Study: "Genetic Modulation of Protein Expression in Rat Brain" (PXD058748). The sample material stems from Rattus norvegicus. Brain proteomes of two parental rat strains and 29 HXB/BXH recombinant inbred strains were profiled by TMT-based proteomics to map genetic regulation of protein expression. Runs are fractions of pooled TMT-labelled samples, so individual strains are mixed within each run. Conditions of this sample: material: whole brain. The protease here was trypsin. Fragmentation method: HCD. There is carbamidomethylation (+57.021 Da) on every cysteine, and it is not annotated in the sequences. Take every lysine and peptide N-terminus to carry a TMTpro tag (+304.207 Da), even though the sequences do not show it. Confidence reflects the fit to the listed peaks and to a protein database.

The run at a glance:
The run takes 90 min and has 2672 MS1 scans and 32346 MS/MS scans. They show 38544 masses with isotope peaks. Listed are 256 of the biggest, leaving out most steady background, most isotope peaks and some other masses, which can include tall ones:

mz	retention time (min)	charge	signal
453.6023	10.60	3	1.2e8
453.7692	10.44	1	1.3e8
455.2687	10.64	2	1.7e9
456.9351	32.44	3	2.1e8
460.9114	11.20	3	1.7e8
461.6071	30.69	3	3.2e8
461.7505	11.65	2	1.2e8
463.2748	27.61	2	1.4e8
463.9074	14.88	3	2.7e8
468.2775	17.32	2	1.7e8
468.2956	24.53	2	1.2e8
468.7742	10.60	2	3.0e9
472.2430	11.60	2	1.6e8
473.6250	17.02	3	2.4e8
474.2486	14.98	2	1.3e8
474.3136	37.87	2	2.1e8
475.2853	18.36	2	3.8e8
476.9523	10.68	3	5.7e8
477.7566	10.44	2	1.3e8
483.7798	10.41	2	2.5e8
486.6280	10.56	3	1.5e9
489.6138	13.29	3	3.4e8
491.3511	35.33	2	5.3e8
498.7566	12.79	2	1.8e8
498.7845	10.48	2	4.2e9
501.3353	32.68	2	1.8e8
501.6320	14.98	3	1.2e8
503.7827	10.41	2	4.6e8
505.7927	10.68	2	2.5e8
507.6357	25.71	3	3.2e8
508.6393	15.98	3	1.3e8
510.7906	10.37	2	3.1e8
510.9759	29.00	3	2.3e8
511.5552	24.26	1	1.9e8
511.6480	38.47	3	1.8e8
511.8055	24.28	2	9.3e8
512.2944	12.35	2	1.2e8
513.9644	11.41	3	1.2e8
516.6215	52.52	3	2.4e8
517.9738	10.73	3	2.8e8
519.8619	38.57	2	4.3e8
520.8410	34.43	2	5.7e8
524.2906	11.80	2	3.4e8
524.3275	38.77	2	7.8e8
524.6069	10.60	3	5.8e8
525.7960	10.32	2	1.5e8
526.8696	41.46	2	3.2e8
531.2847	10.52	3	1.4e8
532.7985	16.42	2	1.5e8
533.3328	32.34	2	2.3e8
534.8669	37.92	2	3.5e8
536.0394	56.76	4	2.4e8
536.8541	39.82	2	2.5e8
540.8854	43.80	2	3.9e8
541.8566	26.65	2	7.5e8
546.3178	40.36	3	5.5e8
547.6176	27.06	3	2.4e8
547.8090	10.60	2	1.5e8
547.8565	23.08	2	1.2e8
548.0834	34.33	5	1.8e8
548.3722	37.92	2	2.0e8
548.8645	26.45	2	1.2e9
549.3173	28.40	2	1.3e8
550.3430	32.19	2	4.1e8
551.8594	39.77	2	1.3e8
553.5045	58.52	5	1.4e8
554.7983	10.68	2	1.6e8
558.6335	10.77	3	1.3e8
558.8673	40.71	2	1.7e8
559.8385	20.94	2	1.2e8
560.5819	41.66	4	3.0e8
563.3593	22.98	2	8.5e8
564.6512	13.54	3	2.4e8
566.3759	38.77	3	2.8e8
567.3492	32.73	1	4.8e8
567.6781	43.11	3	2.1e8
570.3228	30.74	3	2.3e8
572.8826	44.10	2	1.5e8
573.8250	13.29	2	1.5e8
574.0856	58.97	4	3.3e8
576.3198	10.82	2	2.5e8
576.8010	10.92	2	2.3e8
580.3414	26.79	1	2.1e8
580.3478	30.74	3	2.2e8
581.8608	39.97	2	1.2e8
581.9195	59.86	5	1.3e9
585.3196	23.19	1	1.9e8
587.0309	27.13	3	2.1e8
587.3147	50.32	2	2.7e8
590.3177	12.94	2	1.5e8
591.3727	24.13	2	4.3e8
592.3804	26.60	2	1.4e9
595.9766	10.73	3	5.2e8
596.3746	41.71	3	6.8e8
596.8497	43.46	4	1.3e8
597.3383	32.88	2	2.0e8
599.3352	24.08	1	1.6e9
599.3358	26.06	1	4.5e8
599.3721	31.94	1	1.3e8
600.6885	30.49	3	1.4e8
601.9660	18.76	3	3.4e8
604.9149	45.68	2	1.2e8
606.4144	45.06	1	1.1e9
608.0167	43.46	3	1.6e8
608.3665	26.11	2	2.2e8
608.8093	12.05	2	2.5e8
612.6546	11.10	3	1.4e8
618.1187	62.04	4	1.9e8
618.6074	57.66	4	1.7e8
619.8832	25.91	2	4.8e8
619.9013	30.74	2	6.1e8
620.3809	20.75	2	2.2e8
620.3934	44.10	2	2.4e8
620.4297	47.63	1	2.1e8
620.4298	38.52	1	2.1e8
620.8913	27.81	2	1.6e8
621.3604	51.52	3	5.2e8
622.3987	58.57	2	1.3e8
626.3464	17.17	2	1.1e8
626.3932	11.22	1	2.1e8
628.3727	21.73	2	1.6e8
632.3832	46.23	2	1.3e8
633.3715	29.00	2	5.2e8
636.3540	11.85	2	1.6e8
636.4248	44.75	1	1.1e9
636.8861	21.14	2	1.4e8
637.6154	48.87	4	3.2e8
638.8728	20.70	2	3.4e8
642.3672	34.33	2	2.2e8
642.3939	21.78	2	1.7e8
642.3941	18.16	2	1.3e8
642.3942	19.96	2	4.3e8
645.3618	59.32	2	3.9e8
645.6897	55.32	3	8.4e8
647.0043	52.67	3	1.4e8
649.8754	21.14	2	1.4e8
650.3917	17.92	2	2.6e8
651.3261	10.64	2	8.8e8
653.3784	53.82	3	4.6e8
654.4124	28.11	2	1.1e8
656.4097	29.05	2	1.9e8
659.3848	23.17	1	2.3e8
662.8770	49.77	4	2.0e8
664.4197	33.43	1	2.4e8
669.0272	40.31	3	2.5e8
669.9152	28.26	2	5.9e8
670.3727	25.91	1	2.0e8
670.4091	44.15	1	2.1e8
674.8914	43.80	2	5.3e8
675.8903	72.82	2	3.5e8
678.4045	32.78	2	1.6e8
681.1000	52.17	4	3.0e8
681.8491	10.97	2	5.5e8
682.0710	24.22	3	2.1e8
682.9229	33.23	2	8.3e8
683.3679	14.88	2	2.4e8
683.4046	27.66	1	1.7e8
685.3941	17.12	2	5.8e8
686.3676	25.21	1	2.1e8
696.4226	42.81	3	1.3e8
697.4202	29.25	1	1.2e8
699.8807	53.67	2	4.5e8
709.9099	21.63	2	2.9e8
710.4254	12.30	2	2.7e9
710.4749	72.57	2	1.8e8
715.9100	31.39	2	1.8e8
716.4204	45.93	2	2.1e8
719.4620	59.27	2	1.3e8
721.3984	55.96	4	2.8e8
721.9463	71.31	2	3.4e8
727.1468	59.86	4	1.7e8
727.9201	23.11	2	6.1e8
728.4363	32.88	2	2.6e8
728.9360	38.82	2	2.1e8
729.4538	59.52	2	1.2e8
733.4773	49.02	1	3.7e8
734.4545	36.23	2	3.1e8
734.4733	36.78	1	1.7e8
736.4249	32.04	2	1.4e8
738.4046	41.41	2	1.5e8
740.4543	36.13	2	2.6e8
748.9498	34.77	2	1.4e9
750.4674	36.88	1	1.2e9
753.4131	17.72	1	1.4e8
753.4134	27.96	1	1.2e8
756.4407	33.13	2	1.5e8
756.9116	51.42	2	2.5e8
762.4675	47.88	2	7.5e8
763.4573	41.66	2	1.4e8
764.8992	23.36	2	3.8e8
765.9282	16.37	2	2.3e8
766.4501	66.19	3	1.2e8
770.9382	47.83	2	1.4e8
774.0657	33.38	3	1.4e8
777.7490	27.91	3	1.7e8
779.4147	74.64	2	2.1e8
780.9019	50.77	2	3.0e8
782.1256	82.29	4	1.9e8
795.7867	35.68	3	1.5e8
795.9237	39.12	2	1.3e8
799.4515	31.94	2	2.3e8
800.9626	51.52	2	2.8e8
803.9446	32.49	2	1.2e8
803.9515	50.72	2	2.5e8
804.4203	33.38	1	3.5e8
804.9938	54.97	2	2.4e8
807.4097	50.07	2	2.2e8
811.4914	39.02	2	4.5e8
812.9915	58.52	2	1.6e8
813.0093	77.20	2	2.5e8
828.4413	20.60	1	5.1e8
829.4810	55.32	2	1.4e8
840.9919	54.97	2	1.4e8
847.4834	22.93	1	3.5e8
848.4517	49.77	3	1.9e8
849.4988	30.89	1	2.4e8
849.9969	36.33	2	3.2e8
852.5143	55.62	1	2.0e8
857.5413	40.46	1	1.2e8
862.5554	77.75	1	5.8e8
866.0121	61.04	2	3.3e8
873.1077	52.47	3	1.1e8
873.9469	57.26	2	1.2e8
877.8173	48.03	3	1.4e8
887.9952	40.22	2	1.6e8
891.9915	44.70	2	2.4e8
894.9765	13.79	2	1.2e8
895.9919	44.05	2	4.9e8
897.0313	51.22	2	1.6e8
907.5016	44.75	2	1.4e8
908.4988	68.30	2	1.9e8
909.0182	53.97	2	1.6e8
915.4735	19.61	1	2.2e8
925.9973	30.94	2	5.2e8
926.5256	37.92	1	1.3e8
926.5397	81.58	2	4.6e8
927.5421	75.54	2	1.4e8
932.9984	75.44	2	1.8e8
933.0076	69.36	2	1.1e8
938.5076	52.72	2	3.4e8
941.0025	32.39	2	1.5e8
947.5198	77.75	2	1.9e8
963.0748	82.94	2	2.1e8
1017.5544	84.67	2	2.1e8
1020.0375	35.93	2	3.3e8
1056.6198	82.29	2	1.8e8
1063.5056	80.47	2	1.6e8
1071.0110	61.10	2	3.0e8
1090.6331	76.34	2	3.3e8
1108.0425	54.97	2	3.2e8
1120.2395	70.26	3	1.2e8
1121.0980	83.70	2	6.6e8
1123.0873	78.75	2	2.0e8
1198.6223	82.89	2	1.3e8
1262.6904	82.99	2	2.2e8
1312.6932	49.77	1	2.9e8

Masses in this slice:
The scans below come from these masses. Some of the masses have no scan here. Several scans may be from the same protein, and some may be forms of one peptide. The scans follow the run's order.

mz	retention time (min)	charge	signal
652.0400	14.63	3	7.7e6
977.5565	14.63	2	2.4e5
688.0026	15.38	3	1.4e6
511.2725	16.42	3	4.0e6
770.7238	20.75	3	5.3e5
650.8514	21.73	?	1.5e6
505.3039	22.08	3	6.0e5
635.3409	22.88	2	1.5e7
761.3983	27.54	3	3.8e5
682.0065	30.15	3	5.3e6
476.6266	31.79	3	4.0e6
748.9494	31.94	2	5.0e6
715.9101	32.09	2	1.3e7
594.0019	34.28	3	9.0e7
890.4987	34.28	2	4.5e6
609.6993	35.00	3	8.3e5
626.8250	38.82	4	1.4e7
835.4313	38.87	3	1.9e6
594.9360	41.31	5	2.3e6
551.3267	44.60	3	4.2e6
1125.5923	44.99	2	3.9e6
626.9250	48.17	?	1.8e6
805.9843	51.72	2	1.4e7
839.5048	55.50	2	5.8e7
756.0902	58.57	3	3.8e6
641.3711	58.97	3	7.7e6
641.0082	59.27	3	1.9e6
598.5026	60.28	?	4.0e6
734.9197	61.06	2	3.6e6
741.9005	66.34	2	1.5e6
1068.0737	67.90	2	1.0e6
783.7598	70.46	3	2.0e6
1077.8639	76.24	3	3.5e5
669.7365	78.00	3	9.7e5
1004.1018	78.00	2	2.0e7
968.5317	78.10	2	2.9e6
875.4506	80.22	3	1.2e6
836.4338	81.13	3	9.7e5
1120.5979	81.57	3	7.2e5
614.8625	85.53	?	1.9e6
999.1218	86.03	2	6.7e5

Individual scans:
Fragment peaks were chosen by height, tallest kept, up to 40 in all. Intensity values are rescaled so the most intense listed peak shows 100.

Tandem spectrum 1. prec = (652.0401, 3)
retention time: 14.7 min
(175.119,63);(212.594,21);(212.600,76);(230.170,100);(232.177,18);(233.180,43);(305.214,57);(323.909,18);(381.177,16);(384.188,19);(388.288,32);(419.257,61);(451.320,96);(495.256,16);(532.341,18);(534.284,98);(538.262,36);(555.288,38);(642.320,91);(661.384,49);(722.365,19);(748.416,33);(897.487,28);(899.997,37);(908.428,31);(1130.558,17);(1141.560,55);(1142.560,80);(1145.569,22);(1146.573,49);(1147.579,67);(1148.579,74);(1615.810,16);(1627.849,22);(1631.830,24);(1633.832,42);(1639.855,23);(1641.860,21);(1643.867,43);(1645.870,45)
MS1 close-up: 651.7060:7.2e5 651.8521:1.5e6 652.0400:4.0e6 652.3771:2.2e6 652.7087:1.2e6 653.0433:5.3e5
Sequences that fit:
1. NDTSGEYKK	0.99
Protein: Annexin A6 (Anxa6, P48037)
Annotation: 451.320 (y1); 419.257 (b1); 534.284 (b2); 722.365 (b4); 908.428 (b6); 305.214 (tag ion)

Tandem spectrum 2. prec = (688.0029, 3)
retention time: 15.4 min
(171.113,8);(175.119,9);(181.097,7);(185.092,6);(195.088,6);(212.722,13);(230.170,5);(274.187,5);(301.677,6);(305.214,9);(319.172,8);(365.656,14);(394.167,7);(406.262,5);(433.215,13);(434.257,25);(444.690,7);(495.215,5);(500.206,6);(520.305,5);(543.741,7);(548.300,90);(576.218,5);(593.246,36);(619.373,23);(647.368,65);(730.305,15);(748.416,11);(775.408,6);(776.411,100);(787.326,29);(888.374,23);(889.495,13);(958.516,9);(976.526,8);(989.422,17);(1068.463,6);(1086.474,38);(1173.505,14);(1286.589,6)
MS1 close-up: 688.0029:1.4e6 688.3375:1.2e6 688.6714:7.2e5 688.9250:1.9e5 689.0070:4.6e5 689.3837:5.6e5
Sequences that fit:
1. ENVELSPTTGHCNSGR	0.99
Protein: Neurofibromin (Nf1, P97526)
Annotation: 175.119 (y1); 319.172 (y3); 433.215 (y4); 593.246 (y5); 730.305 (y6); 365.656 (y6 2+); 787.326 (y7); 394.167 (y7 2+); 888.374 (y8); 444.690 (y8 2+); 989.422 (y9); 495.215 (y9 2+); 1086.474 (y10); 543.741 (y10 2+); 1173.505 (y11); 1286.589 (y12); 434.257 (b1); 548.300 (b2); 647.368 (b3); 776.411 (b4); 889.495 (b5); 976.526 (b6); 576.218 (y5-NH3); 1068.463 (y10-H2O); 958.516 (b6-H2O); 406.262 (a1); 520.305 (a2); 619.373 (a3); 748.416 (a4); 185.092 (internal SP); 195.088 (internal GH); 305.214 (tag ion)

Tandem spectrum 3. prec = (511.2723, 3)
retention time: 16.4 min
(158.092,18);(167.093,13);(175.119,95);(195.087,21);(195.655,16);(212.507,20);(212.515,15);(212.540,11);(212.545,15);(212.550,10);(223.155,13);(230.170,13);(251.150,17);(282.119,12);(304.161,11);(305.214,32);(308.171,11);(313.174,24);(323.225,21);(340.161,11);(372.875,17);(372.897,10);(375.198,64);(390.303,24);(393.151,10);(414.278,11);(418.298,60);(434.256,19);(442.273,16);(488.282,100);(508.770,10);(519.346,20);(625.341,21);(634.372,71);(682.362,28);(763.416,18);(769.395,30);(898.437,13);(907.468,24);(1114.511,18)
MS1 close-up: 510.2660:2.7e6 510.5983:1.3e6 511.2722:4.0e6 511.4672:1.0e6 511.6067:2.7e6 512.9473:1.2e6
Sequences that fit:
1. ITDESGHLAER	0.99
Protein: YLP motif-containing protein 1 (Ylpm1, A0A0G2JYQ3)
Annotation: 175.119 (y1); 304.161 (y2); 375.198 (y3); 488.282 (y4); 625.341 (y5); 313.174 (y5 2+); 682.362 (y6); 769.395 (y7); 898.437 (y8); 1114.511 (y10); 418.298 (b1); 519.346 (b2); 634.372 (b3); 763.416 (b4); 907.468 (b6); 158.092 (y1-NH3); 390.303 (a1); 167.093 (internal GH-CO); 195.087 (internal GH); 223.155 (internal HL-CO); 251.150 (internal HL); 282.119 (internal SGH); 308.171 (internal GHL); 305.214 (tag ion)

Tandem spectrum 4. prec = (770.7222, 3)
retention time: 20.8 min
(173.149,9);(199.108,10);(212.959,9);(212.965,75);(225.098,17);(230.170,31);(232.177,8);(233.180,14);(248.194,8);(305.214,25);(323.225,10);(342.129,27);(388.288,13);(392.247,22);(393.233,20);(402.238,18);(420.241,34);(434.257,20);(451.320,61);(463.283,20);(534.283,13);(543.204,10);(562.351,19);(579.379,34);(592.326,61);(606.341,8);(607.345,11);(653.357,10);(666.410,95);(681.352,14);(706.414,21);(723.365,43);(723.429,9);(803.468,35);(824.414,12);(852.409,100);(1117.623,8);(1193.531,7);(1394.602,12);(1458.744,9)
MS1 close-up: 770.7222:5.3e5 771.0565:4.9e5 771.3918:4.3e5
Sequences that fit:
1. SAEMEPEDSGGIHSQK	0.99
Protein: Kinesin heavy chain isoform 5A (Kif5a, Q6QLM7)
Annotation: 451.320 (y1); 579.379 (y2); 666.410 (y3); 803.468 (y4); 402.238 (y4 2+); 1117.623 (y8); 681.352 (y10 2+); 1458.744 (y11); 392.247 (b1); 463.283 (b2); 592.326 (b3); 723.365 (b4); 852.409 (b5); 1193.531 (b8); 1394.602 (b11); 562.351 (y2-NH3); 393.233 (y4-H2O 2+); 824.414 (a5); 225.098 (internal HS); 342.129 (internal PED); 543.204 (internal PEDSGG); 305.214 (tag ion)

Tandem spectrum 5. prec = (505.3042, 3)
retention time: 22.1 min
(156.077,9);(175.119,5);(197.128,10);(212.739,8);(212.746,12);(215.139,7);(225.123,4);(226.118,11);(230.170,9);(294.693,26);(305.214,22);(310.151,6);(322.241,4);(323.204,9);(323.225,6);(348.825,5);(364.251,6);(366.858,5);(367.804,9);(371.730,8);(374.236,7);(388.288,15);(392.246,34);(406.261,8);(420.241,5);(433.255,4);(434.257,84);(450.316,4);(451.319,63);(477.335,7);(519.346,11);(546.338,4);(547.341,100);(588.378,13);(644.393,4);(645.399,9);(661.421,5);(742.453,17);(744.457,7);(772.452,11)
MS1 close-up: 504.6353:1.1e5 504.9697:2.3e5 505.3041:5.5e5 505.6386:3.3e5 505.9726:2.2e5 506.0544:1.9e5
Sequences that fit:
1. ELPQPGHK	0.99
Protein: ubiquitinyl hydrolase 1 (Otud7a, A0ABK0LYK0)
Annotation: 451.319 (y1); 588.378 (y2); 294.693 (y2 2+); 645.399 (y3); 323.204 (y3 2+); 742.453 (y4); 371.730 (y4 2+); 434.257 (b1); 547.341 (b2); 644.393 (b3); 772.452 (b4); 406.261 (a1); 519.346 (a2); 744.457 (a4); 226.118 (internal PQ); 305.214 (tag ion)

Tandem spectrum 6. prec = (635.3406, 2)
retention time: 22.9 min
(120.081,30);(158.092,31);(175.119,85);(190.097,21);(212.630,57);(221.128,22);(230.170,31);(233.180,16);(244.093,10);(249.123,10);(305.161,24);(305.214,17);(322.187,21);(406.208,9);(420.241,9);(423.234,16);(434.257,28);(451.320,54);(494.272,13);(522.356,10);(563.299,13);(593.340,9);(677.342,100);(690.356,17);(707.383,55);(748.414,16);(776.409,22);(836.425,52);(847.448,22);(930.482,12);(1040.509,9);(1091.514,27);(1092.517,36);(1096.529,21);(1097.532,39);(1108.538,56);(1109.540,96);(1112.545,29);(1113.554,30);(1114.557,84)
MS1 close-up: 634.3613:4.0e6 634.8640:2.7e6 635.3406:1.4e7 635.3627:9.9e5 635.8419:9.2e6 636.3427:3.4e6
Sequences that fit:
1. EENVATFR	0.99
Protein: Neurexin-3 (Nrxn3, Q07310)
Annotation: 175.119 (y1); 322.187 (y2); 423.234 (y3); 494.272 (y4); 593.340 (y5); 707.383 (y6); 836.425 (y7); 434.257 (b1); 563.299 (b2); 677.342 (b3); 776.409 (b4); 847.448 (b5); 158.092 (y1-NH3); 305.161 (y2-NH3); 406.208 (y3-NH3); 690.356 (y6-NH3); 930.482 (b6-H2O); 748.414 (a4); 221.128 (internal TF-CO); 244.093 (internal EN); 249.123 (internal TF); 120.081 (imm. F); 305.214 (tag ion)

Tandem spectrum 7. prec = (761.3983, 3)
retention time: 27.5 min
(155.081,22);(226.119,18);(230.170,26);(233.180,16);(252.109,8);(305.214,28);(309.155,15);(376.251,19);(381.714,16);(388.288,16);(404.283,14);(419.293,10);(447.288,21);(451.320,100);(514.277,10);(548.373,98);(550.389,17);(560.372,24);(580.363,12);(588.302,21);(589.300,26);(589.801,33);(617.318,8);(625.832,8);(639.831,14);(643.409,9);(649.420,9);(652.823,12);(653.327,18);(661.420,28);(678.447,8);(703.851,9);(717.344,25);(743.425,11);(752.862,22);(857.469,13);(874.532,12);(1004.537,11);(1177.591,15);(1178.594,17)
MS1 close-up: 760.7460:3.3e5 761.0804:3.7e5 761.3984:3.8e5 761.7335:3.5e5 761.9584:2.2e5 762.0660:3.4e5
Sequences that fit:
1. AALTHNDNHFNYEK	0.99
Protein: Beta-chimaerin (Chn2, Q03070)
Annotation: 451.320 (y1); 580.363 (y2); 743.425 (y3); 857.469 (y4); 1004.537 (y5); 376.251 (b1); 447.288 (b2); 560.372 (b3); 661.420 (b4); 514.277 (b7 2+); 639.831 (b9 2+); 643.409 (b4-H2O); 419.293 (a2); 305.214 (tag ion)

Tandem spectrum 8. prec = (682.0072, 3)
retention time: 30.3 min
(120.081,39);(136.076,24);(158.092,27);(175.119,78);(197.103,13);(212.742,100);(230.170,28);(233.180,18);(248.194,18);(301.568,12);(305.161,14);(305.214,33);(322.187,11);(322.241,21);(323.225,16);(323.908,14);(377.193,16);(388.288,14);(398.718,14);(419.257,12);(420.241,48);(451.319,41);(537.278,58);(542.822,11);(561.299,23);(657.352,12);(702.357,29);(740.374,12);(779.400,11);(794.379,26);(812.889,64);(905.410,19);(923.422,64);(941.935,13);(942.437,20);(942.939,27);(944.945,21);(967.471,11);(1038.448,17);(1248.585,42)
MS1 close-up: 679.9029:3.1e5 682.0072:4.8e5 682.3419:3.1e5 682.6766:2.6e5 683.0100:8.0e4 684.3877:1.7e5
Sequences that fit:
1. DYGRPLDEQESQFR	0.99
Protein: YLP motif-containing protein 1 (Ylpm1, A0A0G2JYQ3)
Annotation: 175.119 (y1); 322.187 (y2); 537.278 (y4); 794.379 (y6); 923.422 (y7); 1038.448 (y8); 1248.585 (y10); 812.889 (y13 2+); 420.241 (b1); 398.718 (b4 2+); 561.299 (b7 2+); 158.092 (y1-NH3); 305.161 (y2-NH3); 905.410 (y7-H2O); 779.400 (b4-NH3); 377.193 (internal YGR); 120.081 (imm. F); 136.076 (imm. Y); 305.214 (tag ion)

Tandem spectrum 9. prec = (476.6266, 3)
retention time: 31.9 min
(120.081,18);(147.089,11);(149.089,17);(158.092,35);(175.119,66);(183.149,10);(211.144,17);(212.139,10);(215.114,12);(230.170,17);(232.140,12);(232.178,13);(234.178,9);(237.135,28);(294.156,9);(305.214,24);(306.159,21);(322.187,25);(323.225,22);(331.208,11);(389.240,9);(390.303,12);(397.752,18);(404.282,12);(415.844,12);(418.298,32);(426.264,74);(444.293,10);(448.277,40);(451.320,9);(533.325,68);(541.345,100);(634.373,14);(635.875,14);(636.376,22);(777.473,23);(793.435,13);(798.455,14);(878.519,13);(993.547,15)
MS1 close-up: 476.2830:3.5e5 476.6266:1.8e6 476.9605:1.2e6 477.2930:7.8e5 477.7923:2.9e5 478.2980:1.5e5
Sequences that fit:
1. IDTPRPLVGR	0.99
Protein: Serine/threonine-protein kinase mTOR (Mtor, P42346)
Annotation: 175.119 (y1); 232.140 (y2); 331.208 (y3); 444.293 (y4); 541.345 (y5); 397.752 (y7 2+); 448.277 (y8 2+); 418.298 (b1); 533.325 (b2); 634.373 (b3); 158.092 (y1-NH3); 215.114 (y2-NH3); 777.473 (y7-NH3); 389.240 (y7-NH3 2+); 878.519 (y8-NH3); 993.547 (y9-NH3); 390.303 (a1); 183.149 (internal PL-CO); 211.144 (internal PL); 305.214 (tag ion)

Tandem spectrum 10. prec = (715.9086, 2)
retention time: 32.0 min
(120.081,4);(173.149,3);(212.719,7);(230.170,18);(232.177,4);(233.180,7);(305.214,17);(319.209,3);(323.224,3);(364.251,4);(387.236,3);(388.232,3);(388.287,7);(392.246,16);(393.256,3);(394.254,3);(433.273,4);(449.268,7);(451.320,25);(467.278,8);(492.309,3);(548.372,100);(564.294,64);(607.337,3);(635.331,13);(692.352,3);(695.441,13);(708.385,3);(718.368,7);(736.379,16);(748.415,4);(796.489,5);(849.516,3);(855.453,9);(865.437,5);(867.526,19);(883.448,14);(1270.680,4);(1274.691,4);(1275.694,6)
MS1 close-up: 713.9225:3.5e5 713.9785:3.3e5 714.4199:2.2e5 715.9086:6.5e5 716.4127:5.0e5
Sequences that fit:
1. SGDATFPK	0.99
Protein: Opioid-binding protein/cell adhesion molecule (Opcml, P32736) (or a close relative)
Annotation: 451.320 (y1); 548.372 (y2); 695.441 (y3); 796.489 (y4); 867.526 (y5); 392.246 (b1); 449.268 (b2); 564.294 (b3); 635.331 (b4); 736.379 (b5); 883.448 (b6); 849.516 (y5-H2O); 718.368 (b5-H2O); 865.437 (b6-H2O); 364.251 (a1); 607.337 (a4); 708.385 (a5); 855.453 (a6); 120.081 (imm. F); 305.214 (tag ion)

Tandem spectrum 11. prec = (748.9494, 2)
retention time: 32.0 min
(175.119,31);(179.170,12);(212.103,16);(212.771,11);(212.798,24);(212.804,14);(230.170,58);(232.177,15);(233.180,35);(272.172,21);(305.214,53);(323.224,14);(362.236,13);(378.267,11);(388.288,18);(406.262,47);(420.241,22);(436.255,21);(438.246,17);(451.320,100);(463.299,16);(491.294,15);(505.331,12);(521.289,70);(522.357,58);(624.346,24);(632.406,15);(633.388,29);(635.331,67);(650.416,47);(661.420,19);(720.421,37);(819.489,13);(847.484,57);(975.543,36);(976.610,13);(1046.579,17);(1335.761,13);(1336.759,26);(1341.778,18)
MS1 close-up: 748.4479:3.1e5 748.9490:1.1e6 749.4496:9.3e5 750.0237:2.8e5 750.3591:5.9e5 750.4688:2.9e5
Sequences that fit:
1. TDNLVQAK	0.99
Protein: Spectrin repeat containing nuclear envelope protein 1 (Syne1, A0ABK0LEP2)
Annotation: 451.320 (y1); 522.357 (y2); 650.416 (y3); 976.610 (y6); 406.262 (b1); 521.289 (b2); 635.331 (b3); 847.484 (b5); 975.543 (b6); 1046.579 (b7); 505.331 (y2-NH3); 632.406 (y3-H2O); 633.388 (y3-NH3); 378.267 (a1); 819.489 (a5); 305.214 (tag ion)

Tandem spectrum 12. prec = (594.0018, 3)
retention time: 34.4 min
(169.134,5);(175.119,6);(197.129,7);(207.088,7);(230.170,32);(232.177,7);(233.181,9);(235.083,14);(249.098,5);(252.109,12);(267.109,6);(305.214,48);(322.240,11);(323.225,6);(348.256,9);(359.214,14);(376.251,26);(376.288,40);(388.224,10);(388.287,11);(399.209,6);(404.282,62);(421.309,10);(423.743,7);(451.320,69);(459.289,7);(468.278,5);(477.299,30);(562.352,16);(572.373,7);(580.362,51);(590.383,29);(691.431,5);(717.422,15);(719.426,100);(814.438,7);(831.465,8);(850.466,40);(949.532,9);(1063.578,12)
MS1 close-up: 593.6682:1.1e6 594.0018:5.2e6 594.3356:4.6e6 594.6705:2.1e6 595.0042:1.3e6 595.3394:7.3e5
Sequences that fit:
1. ATLEMVNHEK	0.99
Protein: Neurofilament medium polypeptide (Nefm, P12839)
Annotation: 451.320 (y1); 580.362 (y2); 717.422 (y3); 359.214 (y3 2+); 831.465 (y4); 376.251 (b1); 477.299 (b2); 590.383 (b3); 719.426 (b4); 850.466 (b5); 949.532 (b6); 1063.578 (b7); 562.352 (y2-H2O); 814.438 (y4-NH3); 459.289 (b2-H2O); 572.373 (b3-H2O); 348.256 (a1); 691.431 (a4); 249.098 (internal HE-H2O); 252.109 (internal NH); 267.109 (internal HE); 305.214 (tag ion)

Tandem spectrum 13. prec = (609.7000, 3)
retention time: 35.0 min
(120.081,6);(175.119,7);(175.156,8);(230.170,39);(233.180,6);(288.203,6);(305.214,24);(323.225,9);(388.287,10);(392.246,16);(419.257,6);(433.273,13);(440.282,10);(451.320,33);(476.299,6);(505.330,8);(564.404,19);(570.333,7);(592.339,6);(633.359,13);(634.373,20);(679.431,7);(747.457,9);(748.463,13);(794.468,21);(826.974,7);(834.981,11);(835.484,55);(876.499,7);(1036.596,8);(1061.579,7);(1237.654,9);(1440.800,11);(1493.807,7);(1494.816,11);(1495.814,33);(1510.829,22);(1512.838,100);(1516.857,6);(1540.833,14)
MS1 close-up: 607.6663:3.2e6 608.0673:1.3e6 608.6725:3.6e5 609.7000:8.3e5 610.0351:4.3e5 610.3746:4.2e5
Sequences that fit:
1. SIELESVRGTK	0.99
Protein: Neurofilament medium polypeptide (Nefm, P12839)
Annotation: 451.320 (y1); 476.299 (y6 2+); 392.246 (b1); 505.330 (b2); 634.373 (b3); 747.457 (b4); 876.499 (b5); 748.463 (y4-NH3); 305.214 (tag ion)

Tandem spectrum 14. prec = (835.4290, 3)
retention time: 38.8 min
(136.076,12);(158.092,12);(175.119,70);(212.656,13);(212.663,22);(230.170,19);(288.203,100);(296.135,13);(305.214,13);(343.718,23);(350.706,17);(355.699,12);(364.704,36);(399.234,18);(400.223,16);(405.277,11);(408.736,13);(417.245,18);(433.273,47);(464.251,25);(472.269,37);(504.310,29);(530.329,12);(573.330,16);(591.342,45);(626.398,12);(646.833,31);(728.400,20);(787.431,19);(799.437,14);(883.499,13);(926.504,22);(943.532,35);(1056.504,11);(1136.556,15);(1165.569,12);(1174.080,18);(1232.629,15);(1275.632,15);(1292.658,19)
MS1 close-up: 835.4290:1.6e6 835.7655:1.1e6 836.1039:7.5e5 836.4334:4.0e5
Sequences that fit:
1. QASHAQLGDAYDQEIRELR	0.98
Protein: Neurofilament medium polypeptide (Nefm, P12839)
Annotation: 175.119 (y1); 288.203 (y2); 417.245 (y3); 343.718 (y5 2+); 943.532 (y7); 472.269 (y7 2+); 1292.658 (y10); 646.833 (y10 2+); 433.273 (b1); 504.310 (b2); 591.342 (b3); 728.400 (b4); 364.704 (b4 2+); 799.437 (b5); 400.223 (b5 2+); 464.251 (b6 2+); 158.092 (y1-NH3); 399.234 (y3-H2O); 926.504 (y7-NH3); 1275.632 (y10-NH3); 573.330 (b3-H2O); 355.699 (b4-H2O 2+); 405.277 (a1); 296.135 (internal ASH); 136.076 (imm. Y); 305.214 (tag ion)

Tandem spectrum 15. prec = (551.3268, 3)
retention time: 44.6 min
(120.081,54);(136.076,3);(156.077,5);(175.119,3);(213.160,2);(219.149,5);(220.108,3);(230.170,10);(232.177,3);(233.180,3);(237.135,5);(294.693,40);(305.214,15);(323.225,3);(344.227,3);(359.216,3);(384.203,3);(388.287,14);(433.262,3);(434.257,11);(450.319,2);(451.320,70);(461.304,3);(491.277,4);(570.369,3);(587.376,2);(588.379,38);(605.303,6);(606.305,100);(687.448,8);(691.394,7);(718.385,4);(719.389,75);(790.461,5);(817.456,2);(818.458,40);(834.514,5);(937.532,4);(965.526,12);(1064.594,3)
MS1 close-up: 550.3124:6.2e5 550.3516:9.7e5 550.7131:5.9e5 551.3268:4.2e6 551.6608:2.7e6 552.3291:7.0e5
Sequences that fit:
1. EGDIVFVHK	0.99
Protein: E3 ubiquitin-protein ligase SH3RF1 (Sh3rf1, Q71F54)
Annotation: 451.320 (y1); 588.379 (y2); 294.693 (y2 2+); 687.448 (y3); 344.227 (y3 2+); 834.514 (y4); 434.257 (b1); 491.277 (b2); 606.305 (b3); 719.389 (b4); 818.458 (b5); 965.526 (b6); 1064.594 (b7); 570.369 (y2-H2O); 691.394 (a4); 790.461 (a5); 937.532 (a6); 213.160 (internal IV); 237.135 (internal VH); 384.203 (internal FVH); 120.081 (imm. F); 305.214 (tag ion)

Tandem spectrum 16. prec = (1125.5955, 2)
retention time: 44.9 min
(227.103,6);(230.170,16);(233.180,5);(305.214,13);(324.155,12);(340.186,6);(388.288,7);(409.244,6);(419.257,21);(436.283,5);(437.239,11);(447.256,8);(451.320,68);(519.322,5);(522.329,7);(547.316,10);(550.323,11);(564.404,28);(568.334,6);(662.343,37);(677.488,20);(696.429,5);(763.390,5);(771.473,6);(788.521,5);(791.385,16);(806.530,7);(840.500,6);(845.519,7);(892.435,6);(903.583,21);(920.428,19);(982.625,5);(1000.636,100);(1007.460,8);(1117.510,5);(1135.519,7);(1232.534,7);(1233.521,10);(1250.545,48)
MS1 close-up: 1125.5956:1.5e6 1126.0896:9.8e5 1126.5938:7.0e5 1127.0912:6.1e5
Sequences that fit:
1. NQDEESQDPPELLK	0.99
Protein: ATP-binding cassette sub-family F member 1 (Abcf1, Q6MG08)
Annotation: 451.320 (y1); 564.404 (y2); 677.488 (y3); 806.530 (y4); 903.583 (y5); 1000.636 (y6); 419.257 (b1); 547.316 (b2); 662.343 (b3); 791.385 (b4); 920.428 (b5); 1007.460 (b6); 1135.519 (b7); 1250.545 (b8); 788.521 (y4-H2O); 982.625 (y6-H2O); 1117.510 (b7-H2O); 1232.534 (b8-H2O); 1233.521 (b8-NH3); 519.322 (a2); 763.390 (a4); 892.435 (a5); 227.103 (internal PE); 324.155 (internal PPE); 340.186 (internal PEL); 437.239 (internal PPEL); 550.323 (internal PPELL); 305.214 (tag ion)

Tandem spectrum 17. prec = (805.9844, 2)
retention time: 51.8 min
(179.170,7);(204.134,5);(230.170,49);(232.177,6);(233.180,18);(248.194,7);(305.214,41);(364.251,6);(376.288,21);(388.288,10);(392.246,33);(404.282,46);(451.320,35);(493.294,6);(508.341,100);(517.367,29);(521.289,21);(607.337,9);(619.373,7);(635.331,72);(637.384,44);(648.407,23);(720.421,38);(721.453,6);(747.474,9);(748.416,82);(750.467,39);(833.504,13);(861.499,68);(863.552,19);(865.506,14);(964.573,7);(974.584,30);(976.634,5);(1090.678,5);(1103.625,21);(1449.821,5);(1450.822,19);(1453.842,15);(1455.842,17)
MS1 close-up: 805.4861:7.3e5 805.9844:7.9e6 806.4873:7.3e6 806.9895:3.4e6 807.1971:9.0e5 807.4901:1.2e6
Sequences that fit:
1. SENLLLEGK	0.99
Protein: Spectrin repeat containing nuclear envelope protein 1 (Syne1, A0ABK0LEP2)
Annotation: 451.320 (y1); 508.341 (y2); 637.384 (y3); 750.467 (y4); 863.552 (y5); 976.634 (y6); 1090.678 (y7); 392.246 (b1); 521.289 (b2); 635.331 (b3); 748.416 (b4); 861.499 (b5); 974.584 (b6); 1103.625 (b7); 619.373 (y3-H2O); 364.251 (a1); 493.294 (a2); 607.337 (a3); 720.421 (a4); 833.504 (a5); 305.214 (tag ion)
Probably co-isolated: VIMVGSGGVGK (2+, m/z 806.49): 517.367 (b2); 648.407 (b3); 721.453 (y5); 747.474 (b4); 865.506 (y7); 964.573 (y8)

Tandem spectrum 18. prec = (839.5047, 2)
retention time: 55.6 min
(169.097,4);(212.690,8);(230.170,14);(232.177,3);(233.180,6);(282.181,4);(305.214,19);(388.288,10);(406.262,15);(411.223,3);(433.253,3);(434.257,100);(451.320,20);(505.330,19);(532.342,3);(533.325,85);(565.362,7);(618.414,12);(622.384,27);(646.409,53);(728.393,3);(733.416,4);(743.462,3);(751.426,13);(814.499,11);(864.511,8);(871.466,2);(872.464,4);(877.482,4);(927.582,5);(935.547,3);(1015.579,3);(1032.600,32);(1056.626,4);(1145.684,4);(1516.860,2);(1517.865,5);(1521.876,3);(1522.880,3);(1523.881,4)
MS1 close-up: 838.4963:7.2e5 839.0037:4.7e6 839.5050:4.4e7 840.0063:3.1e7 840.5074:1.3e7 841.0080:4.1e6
Sequences that fit:
1. EVLPALEGNK	0.99
Protein: Prefoldin subunit 2 (Pfdn2, B0BN18)
Annotation: 451.320 (y1); 565.362 (y2); 622.384 (y3); 751.426 (y4); 864.511 (y5); 935.547 (y6); 1032.600 (y7); 1145.684 (y8); 434.257 (b1); 533.325 (b2); 646.409 (b3); 743.462 (b4); 814.499 (b5); 927.582 (b6); 1056.626 (b7); 733.416 (y4-H2O); 1015.579 (y7-NH3); 406.262 (a1); 505.330 (a2); 618.414 (a3); 169.097 (internal PA); 282.181 (internal LPA); 411.223 (internal PALE); 305.214 (tag ion)

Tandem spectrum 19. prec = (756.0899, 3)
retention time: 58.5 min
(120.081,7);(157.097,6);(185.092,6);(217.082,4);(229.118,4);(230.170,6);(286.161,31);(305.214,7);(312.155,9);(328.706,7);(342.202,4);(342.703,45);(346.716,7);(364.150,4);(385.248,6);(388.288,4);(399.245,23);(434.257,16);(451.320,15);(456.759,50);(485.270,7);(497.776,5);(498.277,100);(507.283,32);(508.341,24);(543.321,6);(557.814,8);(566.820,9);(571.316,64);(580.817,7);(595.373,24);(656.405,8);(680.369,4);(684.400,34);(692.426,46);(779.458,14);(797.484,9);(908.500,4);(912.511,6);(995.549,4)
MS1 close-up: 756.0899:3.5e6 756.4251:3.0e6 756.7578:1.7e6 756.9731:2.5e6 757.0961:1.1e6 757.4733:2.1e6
Sequences that fit:
1. EHIIDTFVVESPSGK	0.99
Protein: Glycylpeptide N-tetradecanoyltransferase (Nmt2, A0A8I5ZLL5)
Annotation: 451.320 (y1); 508.341 (y2); 595.373 (y3); 692.426 (y4); 346.716 (y4 2+); 779.458 (y5); 908.500 (y6); 434.257 (b1); 571.316 (b2); 286.161 (b2 2+); 684.400 (b3); 342.703 (b3 2+); 797.484 (b4); 399.245 (b4 2+); 912.511 (b5); 456.759 (b5 2+); 507.283 (b6 2+); 580.817 (b7 2+); 995.549 (b6-H2O); 498.277 (b6-H2O 2+); 543.321 (a2); 656.405 (a3); 157.097 (internal SP-CO); 185.092 (internal SP); 217.082 (internal DT); 229.118 (internal ID); 342.202 (internal IID); 364.150 (internal DTF); 120.081 (imm. F); 305.214 (tag ion)

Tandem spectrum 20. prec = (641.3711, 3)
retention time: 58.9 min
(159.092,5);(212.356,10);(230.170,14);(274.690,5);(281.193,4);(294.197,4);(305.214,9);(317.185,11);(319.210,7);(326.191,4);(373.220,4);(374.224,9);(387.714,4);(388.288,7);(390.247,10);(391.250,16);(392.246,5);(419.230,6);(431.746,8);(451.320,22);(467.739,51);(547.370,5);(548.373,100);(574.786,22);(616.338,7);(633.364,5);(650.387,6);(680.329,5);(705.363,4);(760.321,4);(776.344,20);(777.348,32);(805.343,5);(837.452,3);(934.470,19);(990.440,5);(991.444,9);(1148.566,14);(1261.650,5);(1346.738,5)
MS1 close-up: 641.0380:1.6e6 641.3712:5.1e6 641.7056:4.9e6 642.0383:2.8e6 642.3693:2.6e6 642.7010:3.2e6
Sequences that fit:
1. MHEAIFDLLPK	0.90
Protein: Vacuolar protein sorting-associated protein 54 (Vps54, Q9JMK8)
Annotation: 451.320 (y1); 548.373 (y2); 274.690 (y2 2+); 1148.566 (b7); 574.786 (b7 2+); 1261.650 (b8); 305.214 (tag ion)

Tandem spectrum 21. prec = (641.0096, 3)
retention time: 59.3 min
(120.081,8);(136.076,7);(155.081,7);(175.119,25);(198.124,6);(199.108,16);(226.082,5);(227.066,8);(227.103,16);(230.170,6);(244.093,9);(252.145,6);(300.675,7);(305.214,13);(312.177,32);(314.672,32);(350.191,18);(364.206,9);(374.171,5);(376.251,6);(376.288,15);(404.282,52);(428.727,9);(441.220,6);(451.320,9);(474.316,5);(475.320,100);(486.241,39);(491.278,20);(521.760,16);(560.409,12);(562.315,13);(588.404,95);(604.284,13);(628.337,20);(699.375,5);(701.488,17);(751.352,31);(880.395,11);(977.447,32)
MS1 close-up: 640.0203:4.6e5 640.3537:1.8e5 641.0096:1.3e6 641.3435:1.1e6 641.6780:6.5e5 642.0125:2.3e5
Sequences that fit:
1. VALLQDPEFYEHR	0.99
Protein: 3'-phosphoadenosine 5'-phosphosulfate synthase 2 (Papss2, F7FL77)
Annotation: 175.119 (y1); 312.177 (y2); 441.220 (y3); 604.284 (y4); 751.352 (y5); 880.395 (y6); 977.447 (y7); 404.282 (b1); 475.320 (b2); 588.404 (b3); 701.488 (b4); 376.288 (a1); 560.409 (a3); 199.108 (internal PE-CO); 227.103 (internal PE); 244.093 (internal QD); 374.171 (internal PEF); 120.081 (imm. F); 136.076 (imm. Y); 305.214 (tag ion)

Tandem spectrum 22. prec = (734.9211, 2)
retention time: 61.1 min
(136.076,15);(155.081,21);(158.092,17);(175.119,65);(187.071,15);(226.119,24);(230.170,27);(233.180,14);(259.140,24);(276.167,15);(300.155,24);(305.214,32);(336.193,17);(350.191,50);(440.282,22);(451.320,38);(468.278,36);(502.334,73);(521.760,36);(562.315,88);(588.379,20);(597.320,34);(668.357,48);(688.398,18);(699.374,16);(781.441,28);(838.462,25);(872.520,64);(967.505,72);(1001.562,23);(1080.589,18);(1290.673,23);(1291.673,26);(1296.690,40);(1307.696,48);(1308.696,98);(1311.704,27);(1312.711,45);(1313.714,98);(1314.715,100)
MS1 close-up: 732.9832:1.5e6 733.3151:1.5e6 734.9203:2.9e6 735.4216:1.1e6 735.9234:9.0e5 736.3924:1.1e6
Sequences that fit:
1. YEALGEIITR	0.99
Protein: ARB2 cotranscriptional regulator A (Arb2a, A0A1W2Q630)
Annotation: 175.119 (y1); 276.167 (y2); 502.334 (y4); 688.398 (y6); 872.520 (y8); 1001.562 (y9); 468.278 (b1); 597.320 (b2); 668.357 (b3); 781.441 (b4); 838.462 (b5); 967.505 (b6); 1080.589 (b7); 158.092 (y1-NH3); 259.140 (y2-NH3); 336.193 (y6-NH3 2+); 440.282 (a1); 187.071 (internal GE); 300.155 (internal LGE); 136.076 (imm. Y); 305.214 (tag ion)

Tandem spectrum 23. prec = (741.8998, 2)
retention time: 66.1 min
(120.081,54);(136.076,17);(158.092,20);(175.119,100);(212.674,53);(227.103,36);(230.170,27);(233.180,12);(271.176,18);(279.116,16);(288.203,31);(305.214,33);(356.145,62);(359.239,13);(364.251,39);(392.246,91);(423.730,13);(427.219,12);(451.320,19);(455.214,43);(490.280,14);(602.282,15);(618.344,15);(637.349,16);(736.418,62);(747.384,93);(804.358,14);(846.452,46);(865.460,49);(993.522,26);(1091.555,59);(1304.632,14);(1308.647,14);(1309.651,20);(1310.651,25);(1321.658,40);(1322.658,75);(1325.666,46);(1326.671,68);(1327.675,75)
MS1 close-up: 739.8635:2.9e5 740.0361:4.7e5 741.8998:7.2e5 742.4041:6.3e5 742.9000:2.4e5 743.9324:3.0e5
Sequences that fit:
1. SPEEVFMAIR	0.99
Protein: Neurofibromin (Nf1, P97526)
Annotation: 175.119 (y1); 288.203 (y2); 359.239 (y3); 490.280 (y4); 637.349 (y5); 736.418 (y6); 865.460 (y7); 1091.555 (y9); 392.246 (b1); 618.344 (b3); 747.384 (b4); 846.452 (b5); 993.522 (b6); 158.092 (y1-NH3); 271.176 (y2-NH3); 364.251 (a1); 227.103 (internal PE); 279.116 (internal FM); 356.145 (internal PEE); 455.214 (internal PEEV); 602.282 (internal PEEVF); 120.081 (imm. F); 305.214 (tag ion)

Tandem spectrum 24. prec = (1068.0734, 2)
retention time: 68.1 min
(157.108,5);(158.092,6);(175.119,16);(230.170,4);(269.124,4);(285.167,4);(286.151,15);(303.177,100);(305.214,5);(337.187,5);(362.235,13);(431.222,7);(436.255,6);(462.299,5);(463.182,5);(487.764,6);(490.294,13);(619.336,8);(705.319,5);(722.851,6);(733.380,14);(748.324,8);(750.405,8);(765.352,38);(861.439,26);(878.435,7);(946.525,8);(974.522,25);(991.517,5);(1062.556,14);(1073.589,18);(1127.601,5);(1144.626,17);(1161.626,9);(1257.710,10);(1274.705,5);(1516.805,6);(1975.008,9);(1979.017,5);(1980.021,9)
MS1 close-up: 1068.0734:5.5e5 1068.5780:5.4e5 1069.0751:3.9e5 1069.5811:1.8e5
Sequences that fit:
1. GQENQLVALIPYSDQR	0.99
Protein: Transmembrane protein 106B (Tmem106b, Q6TUE3)
Annotation: 175.119 (y1); 303.177 (y2); 765.352 (y6); 878.435 (y7); 991.517 (y8); 1062.556 (y9); 1161.626 (y10); 1274.705 (y11); 1516.805 (y13); 362.235 (b1); 490.294 (b2); 619.336 (b3); 733.380 (b4); 861.439 (b5); 974.522 (b6); 1073.589 (b7); 1144.626 (b8); 1257.710 (b9); 157.108 (y1-H2O); 158.092 (y1-NH3); 285.167 (y2-H2O); 286.151 (y2-NH3); 748.324 (y6-NH3); 1127.601 (b8-NH3); 462.299 (a2); 946.525 (a6); 463.182 (internal PYSD); 305.214 (tag ion)

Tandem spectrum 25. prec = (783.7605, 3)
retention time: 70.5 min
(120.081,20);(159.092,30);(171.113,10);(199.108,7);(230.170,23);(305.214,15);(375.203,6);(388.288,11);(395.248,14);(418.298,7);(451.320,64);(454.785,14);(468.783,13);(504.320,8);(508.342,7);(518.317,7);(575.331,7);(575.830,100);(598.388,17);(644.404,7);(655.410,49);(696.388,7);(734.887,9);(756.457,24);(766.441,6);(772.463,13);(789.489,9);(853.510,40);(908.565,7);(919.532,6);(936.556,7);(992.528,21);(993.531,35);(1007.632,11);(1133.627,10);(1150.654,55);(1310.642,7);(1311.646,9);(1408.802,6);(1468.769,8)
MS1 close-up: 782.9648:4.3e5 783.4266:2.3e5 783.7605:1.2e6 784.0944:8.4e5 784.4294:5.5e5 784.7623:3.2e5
Sequences that fit:
1. RSIQFVDWCPTGFK	0.99
Protein: Tubulin alpha-1B chain (Tuba1b, Q6P9V9) (or a close relative)
Annotation: 451.320 (y1); 598.388 (y2); 655.410 (y3); 756.457 (y4); 853.510 (y5); 789.489 (b4); 395.248 (b4 2+); 936.556 (b5); 468.783 (b5 2+); 518.317 (b6 2+); 1150.654 (b7); 575.830 (b7 2+); 644.404 (b3-NH3); 772.463 (b4-NH3); 919.532 (b5-NH3); 1133.627 (b7-NH3); 908.565 (a5); 171.113 (internal PT-CO); 199.108 (internal PT); 375.203 (internal QFV); 120.081 (imm. F); 159.092 (imm. W); 305.214 (tag ion)

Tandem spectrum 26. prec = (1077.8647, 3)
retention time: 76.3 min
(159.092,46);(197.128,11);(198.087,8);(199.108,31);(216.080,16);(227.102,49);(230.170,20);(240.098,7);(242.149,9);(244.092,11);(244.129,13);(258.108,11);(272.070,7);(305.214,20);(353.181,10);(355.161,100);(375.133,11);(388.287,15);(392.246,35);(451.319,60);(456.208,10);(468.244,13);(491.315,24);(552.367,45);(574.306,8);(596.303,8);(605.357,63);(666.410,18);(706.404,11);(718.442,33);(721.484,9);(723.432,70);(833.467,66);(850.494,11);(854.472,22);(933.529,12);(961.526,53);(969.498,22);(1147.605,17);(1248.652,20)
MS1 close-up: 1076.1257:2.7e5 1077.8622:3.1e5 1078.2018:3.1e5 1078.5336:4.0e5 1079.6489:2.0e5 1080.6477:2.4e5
Sequences that fit:
1. SVNLDQWTPEQIQCMQDMGNTK	0.99
Protein: Small ArfGAP 1 (Smap1, A0ABK0L9X6)
Annotation: 451.319 (y1); 552.367 (y2); 666.410 (y3); 723.432 (y4); 854.472 (y5); 969.498 (y6); 392.246 (b1); 491.315 (b2); 605.357 (b3); 718.442 (b4); 833.467 (b5); 961.526 (b6); 1147.605 (b7); 1248.652 (b8); 706.404 (y4-NH3); 933.529 (a6); 199.108 (internal TP); 227.102 (internal PE); 240.098 (internal EQ-H2O); 242.149 (internal QI); 244.092 (internal DQ); 258.108 (internal EQ); 355.161 (internal PEQ); 375.133 (internal MQD); 456.208 (internal TPEQ); 468.244 (internal PEQI); 596.303 (internal PEQIQ); 159.092 (imm. W); 305.214 (tag ion)

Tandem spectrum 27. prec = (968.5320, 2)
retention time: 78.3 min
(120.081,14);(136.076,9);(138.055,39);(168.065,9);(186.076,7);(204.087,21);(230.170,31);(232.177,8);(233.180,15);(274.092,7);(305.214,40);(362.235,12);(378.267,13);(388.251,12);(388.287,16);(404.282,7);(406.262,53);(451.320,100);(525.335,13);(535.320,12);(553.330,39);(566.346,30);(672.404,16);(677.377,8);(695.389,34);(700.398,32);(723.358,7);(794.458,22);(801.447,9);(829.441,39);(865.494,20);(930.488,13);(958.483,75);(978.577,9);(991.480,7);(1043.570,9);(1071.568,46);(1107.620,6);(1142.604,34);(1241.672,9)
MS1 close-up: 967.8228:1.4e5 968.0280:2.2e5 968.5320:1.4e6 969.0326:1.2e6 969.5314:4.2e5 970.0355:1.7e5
Sequences that fit:
1. TFFEELAVEDK	0.99
Protein: ATP-binding cassette sub-family F member 1 (Abcf1, Q6MG08)
Annotation: 451.320 (y1); 566.346 (y2); 695.389 (y3); 794.458 (y4); 865.494 (y5); 978.577 (y6); 1107.620 (y7); 406.262 (b1); 553.330 (b2); 700.398 (b3); 829.441 (b4); 958.483 (b5); 1071.568 (b6); 1142.604 (b7); 1241.672 (b8); 677.377 (y3-H2O); 535.320 (b2-H2O); 378.267 (a1); 525.335 (a2); 672.404 (a3); 801.447 (a4); 930.488 (a5); 1043.570 (a6); 120.081 (imm. F); 305.214 (tag ion)

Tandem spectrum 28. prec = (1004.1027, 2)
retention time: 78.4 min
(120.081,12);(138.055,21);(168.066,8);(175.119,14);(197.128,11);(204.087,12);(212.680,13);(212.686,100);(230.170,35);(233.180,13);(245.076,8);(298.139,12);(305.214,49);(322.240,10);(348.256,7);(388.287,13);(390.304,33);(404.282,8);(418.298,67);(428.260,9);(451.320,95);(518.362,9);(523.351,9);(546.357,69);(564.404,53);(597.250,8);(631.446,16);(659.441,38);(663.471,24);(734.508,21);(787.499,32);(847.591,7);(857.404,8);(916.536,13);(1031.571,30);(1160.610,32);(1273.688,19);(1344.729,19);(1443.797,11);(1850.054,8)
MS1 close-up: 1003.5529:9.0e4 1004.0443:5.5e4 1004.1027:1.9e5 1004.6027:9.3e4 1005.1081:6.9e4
Sequences that fit:
1. LQLQEDELAVLK	0.99
Protein: EMAP like 2 (Eml2, A0A8L2QPN8)
Annotation: 451.320 (y1); 564.404 (y2); 663.471 (y3); 734.508 (y4); 847.591 (y5); 418.298 (b1); 546.357 (b2); 659.441 (b3); 787.499 (b4); 916.536 (b5); 1031.571 (b6); 1160.610 (b7); 1273.688 (b8); 1344.729 (b9); 1443.797 (b10); 390.304 (a1); 518.362 (a2); 631.446 (a3); 245.076 (internal ED); 305.214 (tag ion)

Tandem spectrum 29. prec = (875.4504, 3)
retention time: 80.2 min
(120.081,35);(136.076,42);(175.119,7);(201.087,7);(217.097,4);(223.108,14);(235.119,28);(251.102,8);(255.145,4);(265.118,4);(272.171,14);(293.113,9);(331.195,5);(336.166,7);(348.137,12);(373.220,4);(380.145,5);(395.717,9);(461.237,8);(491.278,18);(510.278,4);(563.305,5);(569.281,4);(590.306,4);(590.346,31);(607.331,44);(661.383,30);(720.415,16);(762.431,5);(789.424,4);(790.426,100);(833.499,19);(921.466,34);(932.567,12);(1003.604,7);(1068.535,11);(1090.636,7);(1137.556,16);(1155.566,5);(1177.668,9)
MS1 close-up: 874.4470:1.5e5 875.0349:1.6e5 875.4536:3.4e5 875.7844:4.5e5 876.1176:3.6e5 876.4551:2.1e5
Sequences that fit:
1. GEVAEMFSYESSAVILPHTPR	0.99
Protein: MCTS family member 2 (Hm13, A0A8I6A6G8)
Annotation: 175.119 (y1); 272.171 (y2); 373.220 (y3); 510.278 (y4); 607.331 (y5); 720.415 (y6); 833.499 (y7); 932.567 (y8); 1003.604 (y9); 1090.636 (y10); 1177.668 (y11); 491.278 (b2); 590.346 (b3); 661.383 (b4); 790.426 (b5); 921.466 (b6); 1068.535 (b7); 1155.566 (b8); 255.145 (y2-NH3); 590.306 (y5-NH3); 1137.556 (b8-H2O); 762.431 (a5); 201.087 (internal AE); 223.108 (internal SY-CO); 235.119 (internal PH); 251.102 (internal SY); 265.118 (internal YE-CO); 293.113 (internal YE); 336.166 (internal PHT); 380.145 (internal SYE); 120.081 (imm. F); 136.076 (imm. Y)

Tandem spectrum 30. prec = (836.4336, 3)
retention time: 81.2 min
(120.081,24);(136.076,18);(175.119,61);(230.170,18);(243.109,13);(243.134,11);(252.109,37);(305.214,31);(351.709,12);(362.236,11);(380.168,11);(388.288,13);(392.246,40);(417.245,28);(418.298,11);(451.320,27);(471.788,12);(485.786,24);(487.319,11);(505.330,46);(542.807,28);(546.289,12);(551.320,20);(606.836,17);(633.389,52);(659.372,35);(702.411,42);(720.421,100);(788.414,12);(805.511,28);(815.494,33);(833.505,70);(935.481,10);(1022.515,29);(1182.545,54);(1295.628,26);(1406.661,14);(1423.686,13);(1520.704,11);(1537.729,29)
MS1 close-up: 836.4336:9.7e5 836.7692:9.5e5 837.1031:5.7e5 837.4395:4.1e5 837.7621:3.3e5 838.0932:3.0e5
Sequences that fit:
1. SIQSLHNQICSFEIEIER	0.99
Protein: TNF receptor-associated factor (Traf3, A0A0G2K7X2)
Annotation: 175.119 (y1); 417.245 (y3); 546.289 (y4); 659.372 (y5); 788.414 (y6); 935.481 (y7); 1022.515 (y8); 1182.545 (y9); 1295.628 (y10); 1423.686 (y11); 1537.729 (y12); 392.246 (b1); 505.330 (b2); 633.389 (b3); 720.421 (b4); 833.505 (b5); 485.786 (b6 2+); 542.807 (b7 2+); 606.836 (b8 2+); 1406.661 (y11-NH3); 1520.704 (y12-NH3); 487.319 (b2-H2O); 702.411 (b4-H2O); 815.494 (b5-H2O); 805.511 (a5); 243.109 (internal NQ); 243.134 (internal EI); 252.109 (internal HN); 380.168 (internal HNQ); 120.081 (imm. F); 305.214 (tag ion)

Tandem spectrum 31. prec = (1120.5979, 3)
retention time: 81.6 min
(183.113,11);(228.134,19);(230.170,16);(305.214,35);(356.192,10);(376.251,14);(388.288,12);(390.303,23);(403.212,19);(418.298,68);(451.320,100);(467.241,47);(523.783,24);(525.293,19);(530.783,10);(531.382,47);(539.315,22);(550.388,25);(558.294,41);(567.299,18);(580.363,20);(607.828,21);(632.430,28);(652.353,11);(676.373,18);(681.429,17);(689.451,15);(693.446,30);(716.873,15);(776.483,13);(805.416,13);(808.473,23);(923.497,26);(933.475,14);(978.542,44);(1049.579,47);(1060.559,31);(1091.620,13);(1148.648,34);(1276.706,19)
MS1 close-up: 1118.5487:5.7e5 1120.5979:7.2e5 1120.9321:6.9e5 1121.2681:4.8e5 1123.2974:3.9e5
Sequences that fit:
1. LLTGSSDAVQVQVDNLQNLHDDLEK	0.99
Protein: Spectrin repeat containing nuclear envelope protein 1 (Syne1, A0ABK0LEP2)
Annotation: 451.320 (y1); 580.363 (y2); 693.446 (y3); 808.473 (y4); 923.497 (y5); 1060.559 (y6); 530.783 (y6 2+); 418.298 (b1); 531.382 (b2); 632.430 (b3); 689.451 (b4); 776.483 (b5); 978.542 (b7); 1049.579 (b8); 1148.648 (b9); 1276.706 (b10); 390.303 (a1); 228.134 (internal VQ); 356.192 (internal QVQ); 305.214 (tag ion)

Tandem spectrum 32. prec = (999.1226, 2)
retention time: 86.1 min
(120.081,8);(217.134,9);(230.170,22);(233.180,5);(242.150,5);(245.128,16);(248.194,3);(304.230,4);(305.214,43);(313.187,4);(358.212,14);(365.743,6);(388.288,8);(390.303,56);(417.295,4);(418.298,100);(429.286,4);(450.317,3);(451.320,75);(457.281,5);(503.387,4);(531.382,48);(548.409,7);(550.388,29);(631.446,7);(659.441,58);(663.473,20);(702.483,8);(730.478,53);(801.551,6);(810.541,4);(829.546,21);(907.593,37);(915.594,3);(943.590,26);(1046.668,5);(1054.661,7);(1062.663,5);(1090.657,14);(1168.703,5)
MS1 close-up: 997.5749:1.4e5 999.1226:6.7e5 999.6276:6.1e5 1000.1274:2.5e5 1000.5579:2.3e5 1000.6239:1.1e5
Sequences that fit:
1. ILQAVNFPFLVK	0.99
Protein: cAMP-dependent protein kinase catalytic subunit alpha (Prkaca, P27791)
Annotation: 451.320 (y1); 550.388 (y2); 663.473 (y3); 810.541 (y4); 907.593 (y5); 1054.661 (y6); 1168.703 (y7); 418.298 (b1); 531.382 (b2); 659.441 (b3); 730.478 (b4); 829.546 (b5); 943.590 (b6); 1090.657 (b7); 390.303 (a1); 503.387 (a2); 631.446 (a3); 702.483 (a4); 801.551 (a5); 915.594 (a6); 1062.663 (a7); 217.134 (internal FP-CO); 242.150 (internal LQ); 245.128 (internal FP); 313.187 (internal LQA); 358.212 (internal PFL); 457.281 (internal PFLV); 120.081 (imm. F); 305.214 (tag ion)

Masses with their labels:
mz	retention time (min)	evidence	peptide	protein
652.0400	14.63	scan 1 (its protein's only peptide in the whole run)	NDTSGEYKK	Anxa6 (rests on one peptide)
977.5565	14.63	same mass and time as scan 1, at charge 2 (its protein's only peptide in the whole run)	NDTSGEYKK	Anxa6 (rests on one peptide)
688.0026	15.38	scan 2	ENVELSPTTGHCNSGR	Nf1
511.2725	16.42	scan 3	ITDESGHLAER	Ylpm1
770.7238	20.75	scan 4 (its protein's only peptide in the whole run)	SAEMEPEDSGGIHSQK	Kif5a (rests on one peptide)
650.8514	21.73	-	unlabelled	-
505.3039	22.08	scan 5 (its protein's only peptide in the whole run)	ELPQPGHK	Otud7a (rests on one peptide)
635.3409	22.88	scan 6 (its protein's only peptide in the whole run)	EENVATFR	Nrxn3 (rests on one peptide)
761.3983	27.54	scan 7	AALTHNDNHFNYEK	Chn2
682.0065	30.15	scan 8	DYGRPLDEQESQFR	Ylpm1
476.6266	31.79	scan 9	IDTPRPLVGR	Mtor
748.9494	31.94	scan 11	TDNLVQAK	Syne1
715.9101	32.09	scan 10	SGDATFPK	Opcml (or a close relative)
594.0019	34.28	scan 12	ATLEMVNHEK	Nefm
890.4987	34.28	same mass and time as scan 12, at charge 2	ATLEMVNHEK	Nefm
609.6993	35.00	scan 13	SIELESVRGTK	Nefm
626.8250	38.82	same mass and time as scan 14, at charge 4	QASHAQLGDAYDQEIRELR	Nefm
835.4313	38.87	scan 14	QASHAQLGDAYDQEIRELR	Nefm
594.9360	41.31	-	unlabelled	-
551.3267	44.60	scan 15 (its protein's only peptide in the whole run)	EGDIVFVHK	Sh3rf1 (rests on one peptide)
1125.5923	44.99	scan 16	NQDEESQDPPELLK	Abcf1
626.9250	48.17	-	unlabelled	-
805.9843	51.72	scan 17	SENLLLEGK	Syne1
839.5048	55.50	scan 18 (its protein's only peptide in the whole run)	EVLPALEGNK	Pfdn2 (rests on one peptide)
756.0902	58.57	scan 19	EHIIDTFVVESPSGK	Nmt2
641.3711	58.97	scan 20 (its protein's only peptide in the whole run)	MHEAIFDLLPK	Vps54 (rests on one peptide)
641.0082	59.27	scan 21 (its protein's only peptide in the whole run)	VALLQDPEFYEHR	Papss2 (rests on one peptide)
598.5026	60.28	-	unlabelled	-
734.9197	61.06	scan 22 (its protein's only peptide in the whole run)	YEALGEIITR	Arb2a (rests on one peptide)
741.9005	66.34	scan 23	SPEEVFMAIR	Nf1
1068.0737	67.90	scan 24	GQENQLVALIPYSDQR	Tmem106b
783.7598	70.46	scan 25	RSIQFVDWCPTGFK	Tuba1b (or a close relative)
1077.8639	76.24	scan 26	SVNLDQWTPEQIQCMQDMGNTK	Smap1
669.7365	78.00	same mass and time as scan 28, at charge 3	LQLQEDELAVLK	Eml2
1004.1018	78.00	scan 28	LQLQEDELAVLK	Eml2
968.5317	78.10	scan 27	TFFEELAVEDK	Abcf1
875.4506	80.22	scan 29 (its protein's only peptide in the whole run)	GEVAEMFSYESSAVILPHTPR	Hm13 (rests on one peptide)
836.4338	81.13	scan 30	SIQSLHNQICSFEIEIER	Traf3
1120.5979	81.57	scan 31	LLTGSSDAVQVQVDNLQNLHDDLEK	Syne1
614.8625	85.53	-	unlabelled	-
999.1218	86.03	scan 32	ILQAVNFPFLVK	Prkaca

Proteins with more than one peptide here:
- Scans 2 and 23: 2 peptides of Neurofibromin (Nf1, P97526). These scans cover residues 2336-2345 and 2778-2793 of its 2820 residues.
- Scans 3 and 8: 2 peptides of YLP motif-containing protein 1 (Ylpm1, A0A0G2JYQ3). These scans cover residues 1294-1307 and 2113-2123 of its 2131 residues.
- Scans 11, 17 and 31: 3 peptides of Spectrin repeat containing nuclear envelope protein 1 (Syne1, A0ABK0LEP2). These scans cover residues 5440-5447, 6150-6158 and 7161-7185 of its 8820 residues.
- Scans 12, 13 and 14: 3 peptides of Neurofilament medium polypeptide (Nefm, P12839). These scans cover residues 139-167 and 327-337 of its 846 residues.
- Scans 16 and 27: 2 peptides of ATP-binding cassette sub-family F member 1 (Abcf1, Q6MG08). These scans cover residues 40-50 and 584-597 of its 839 residues.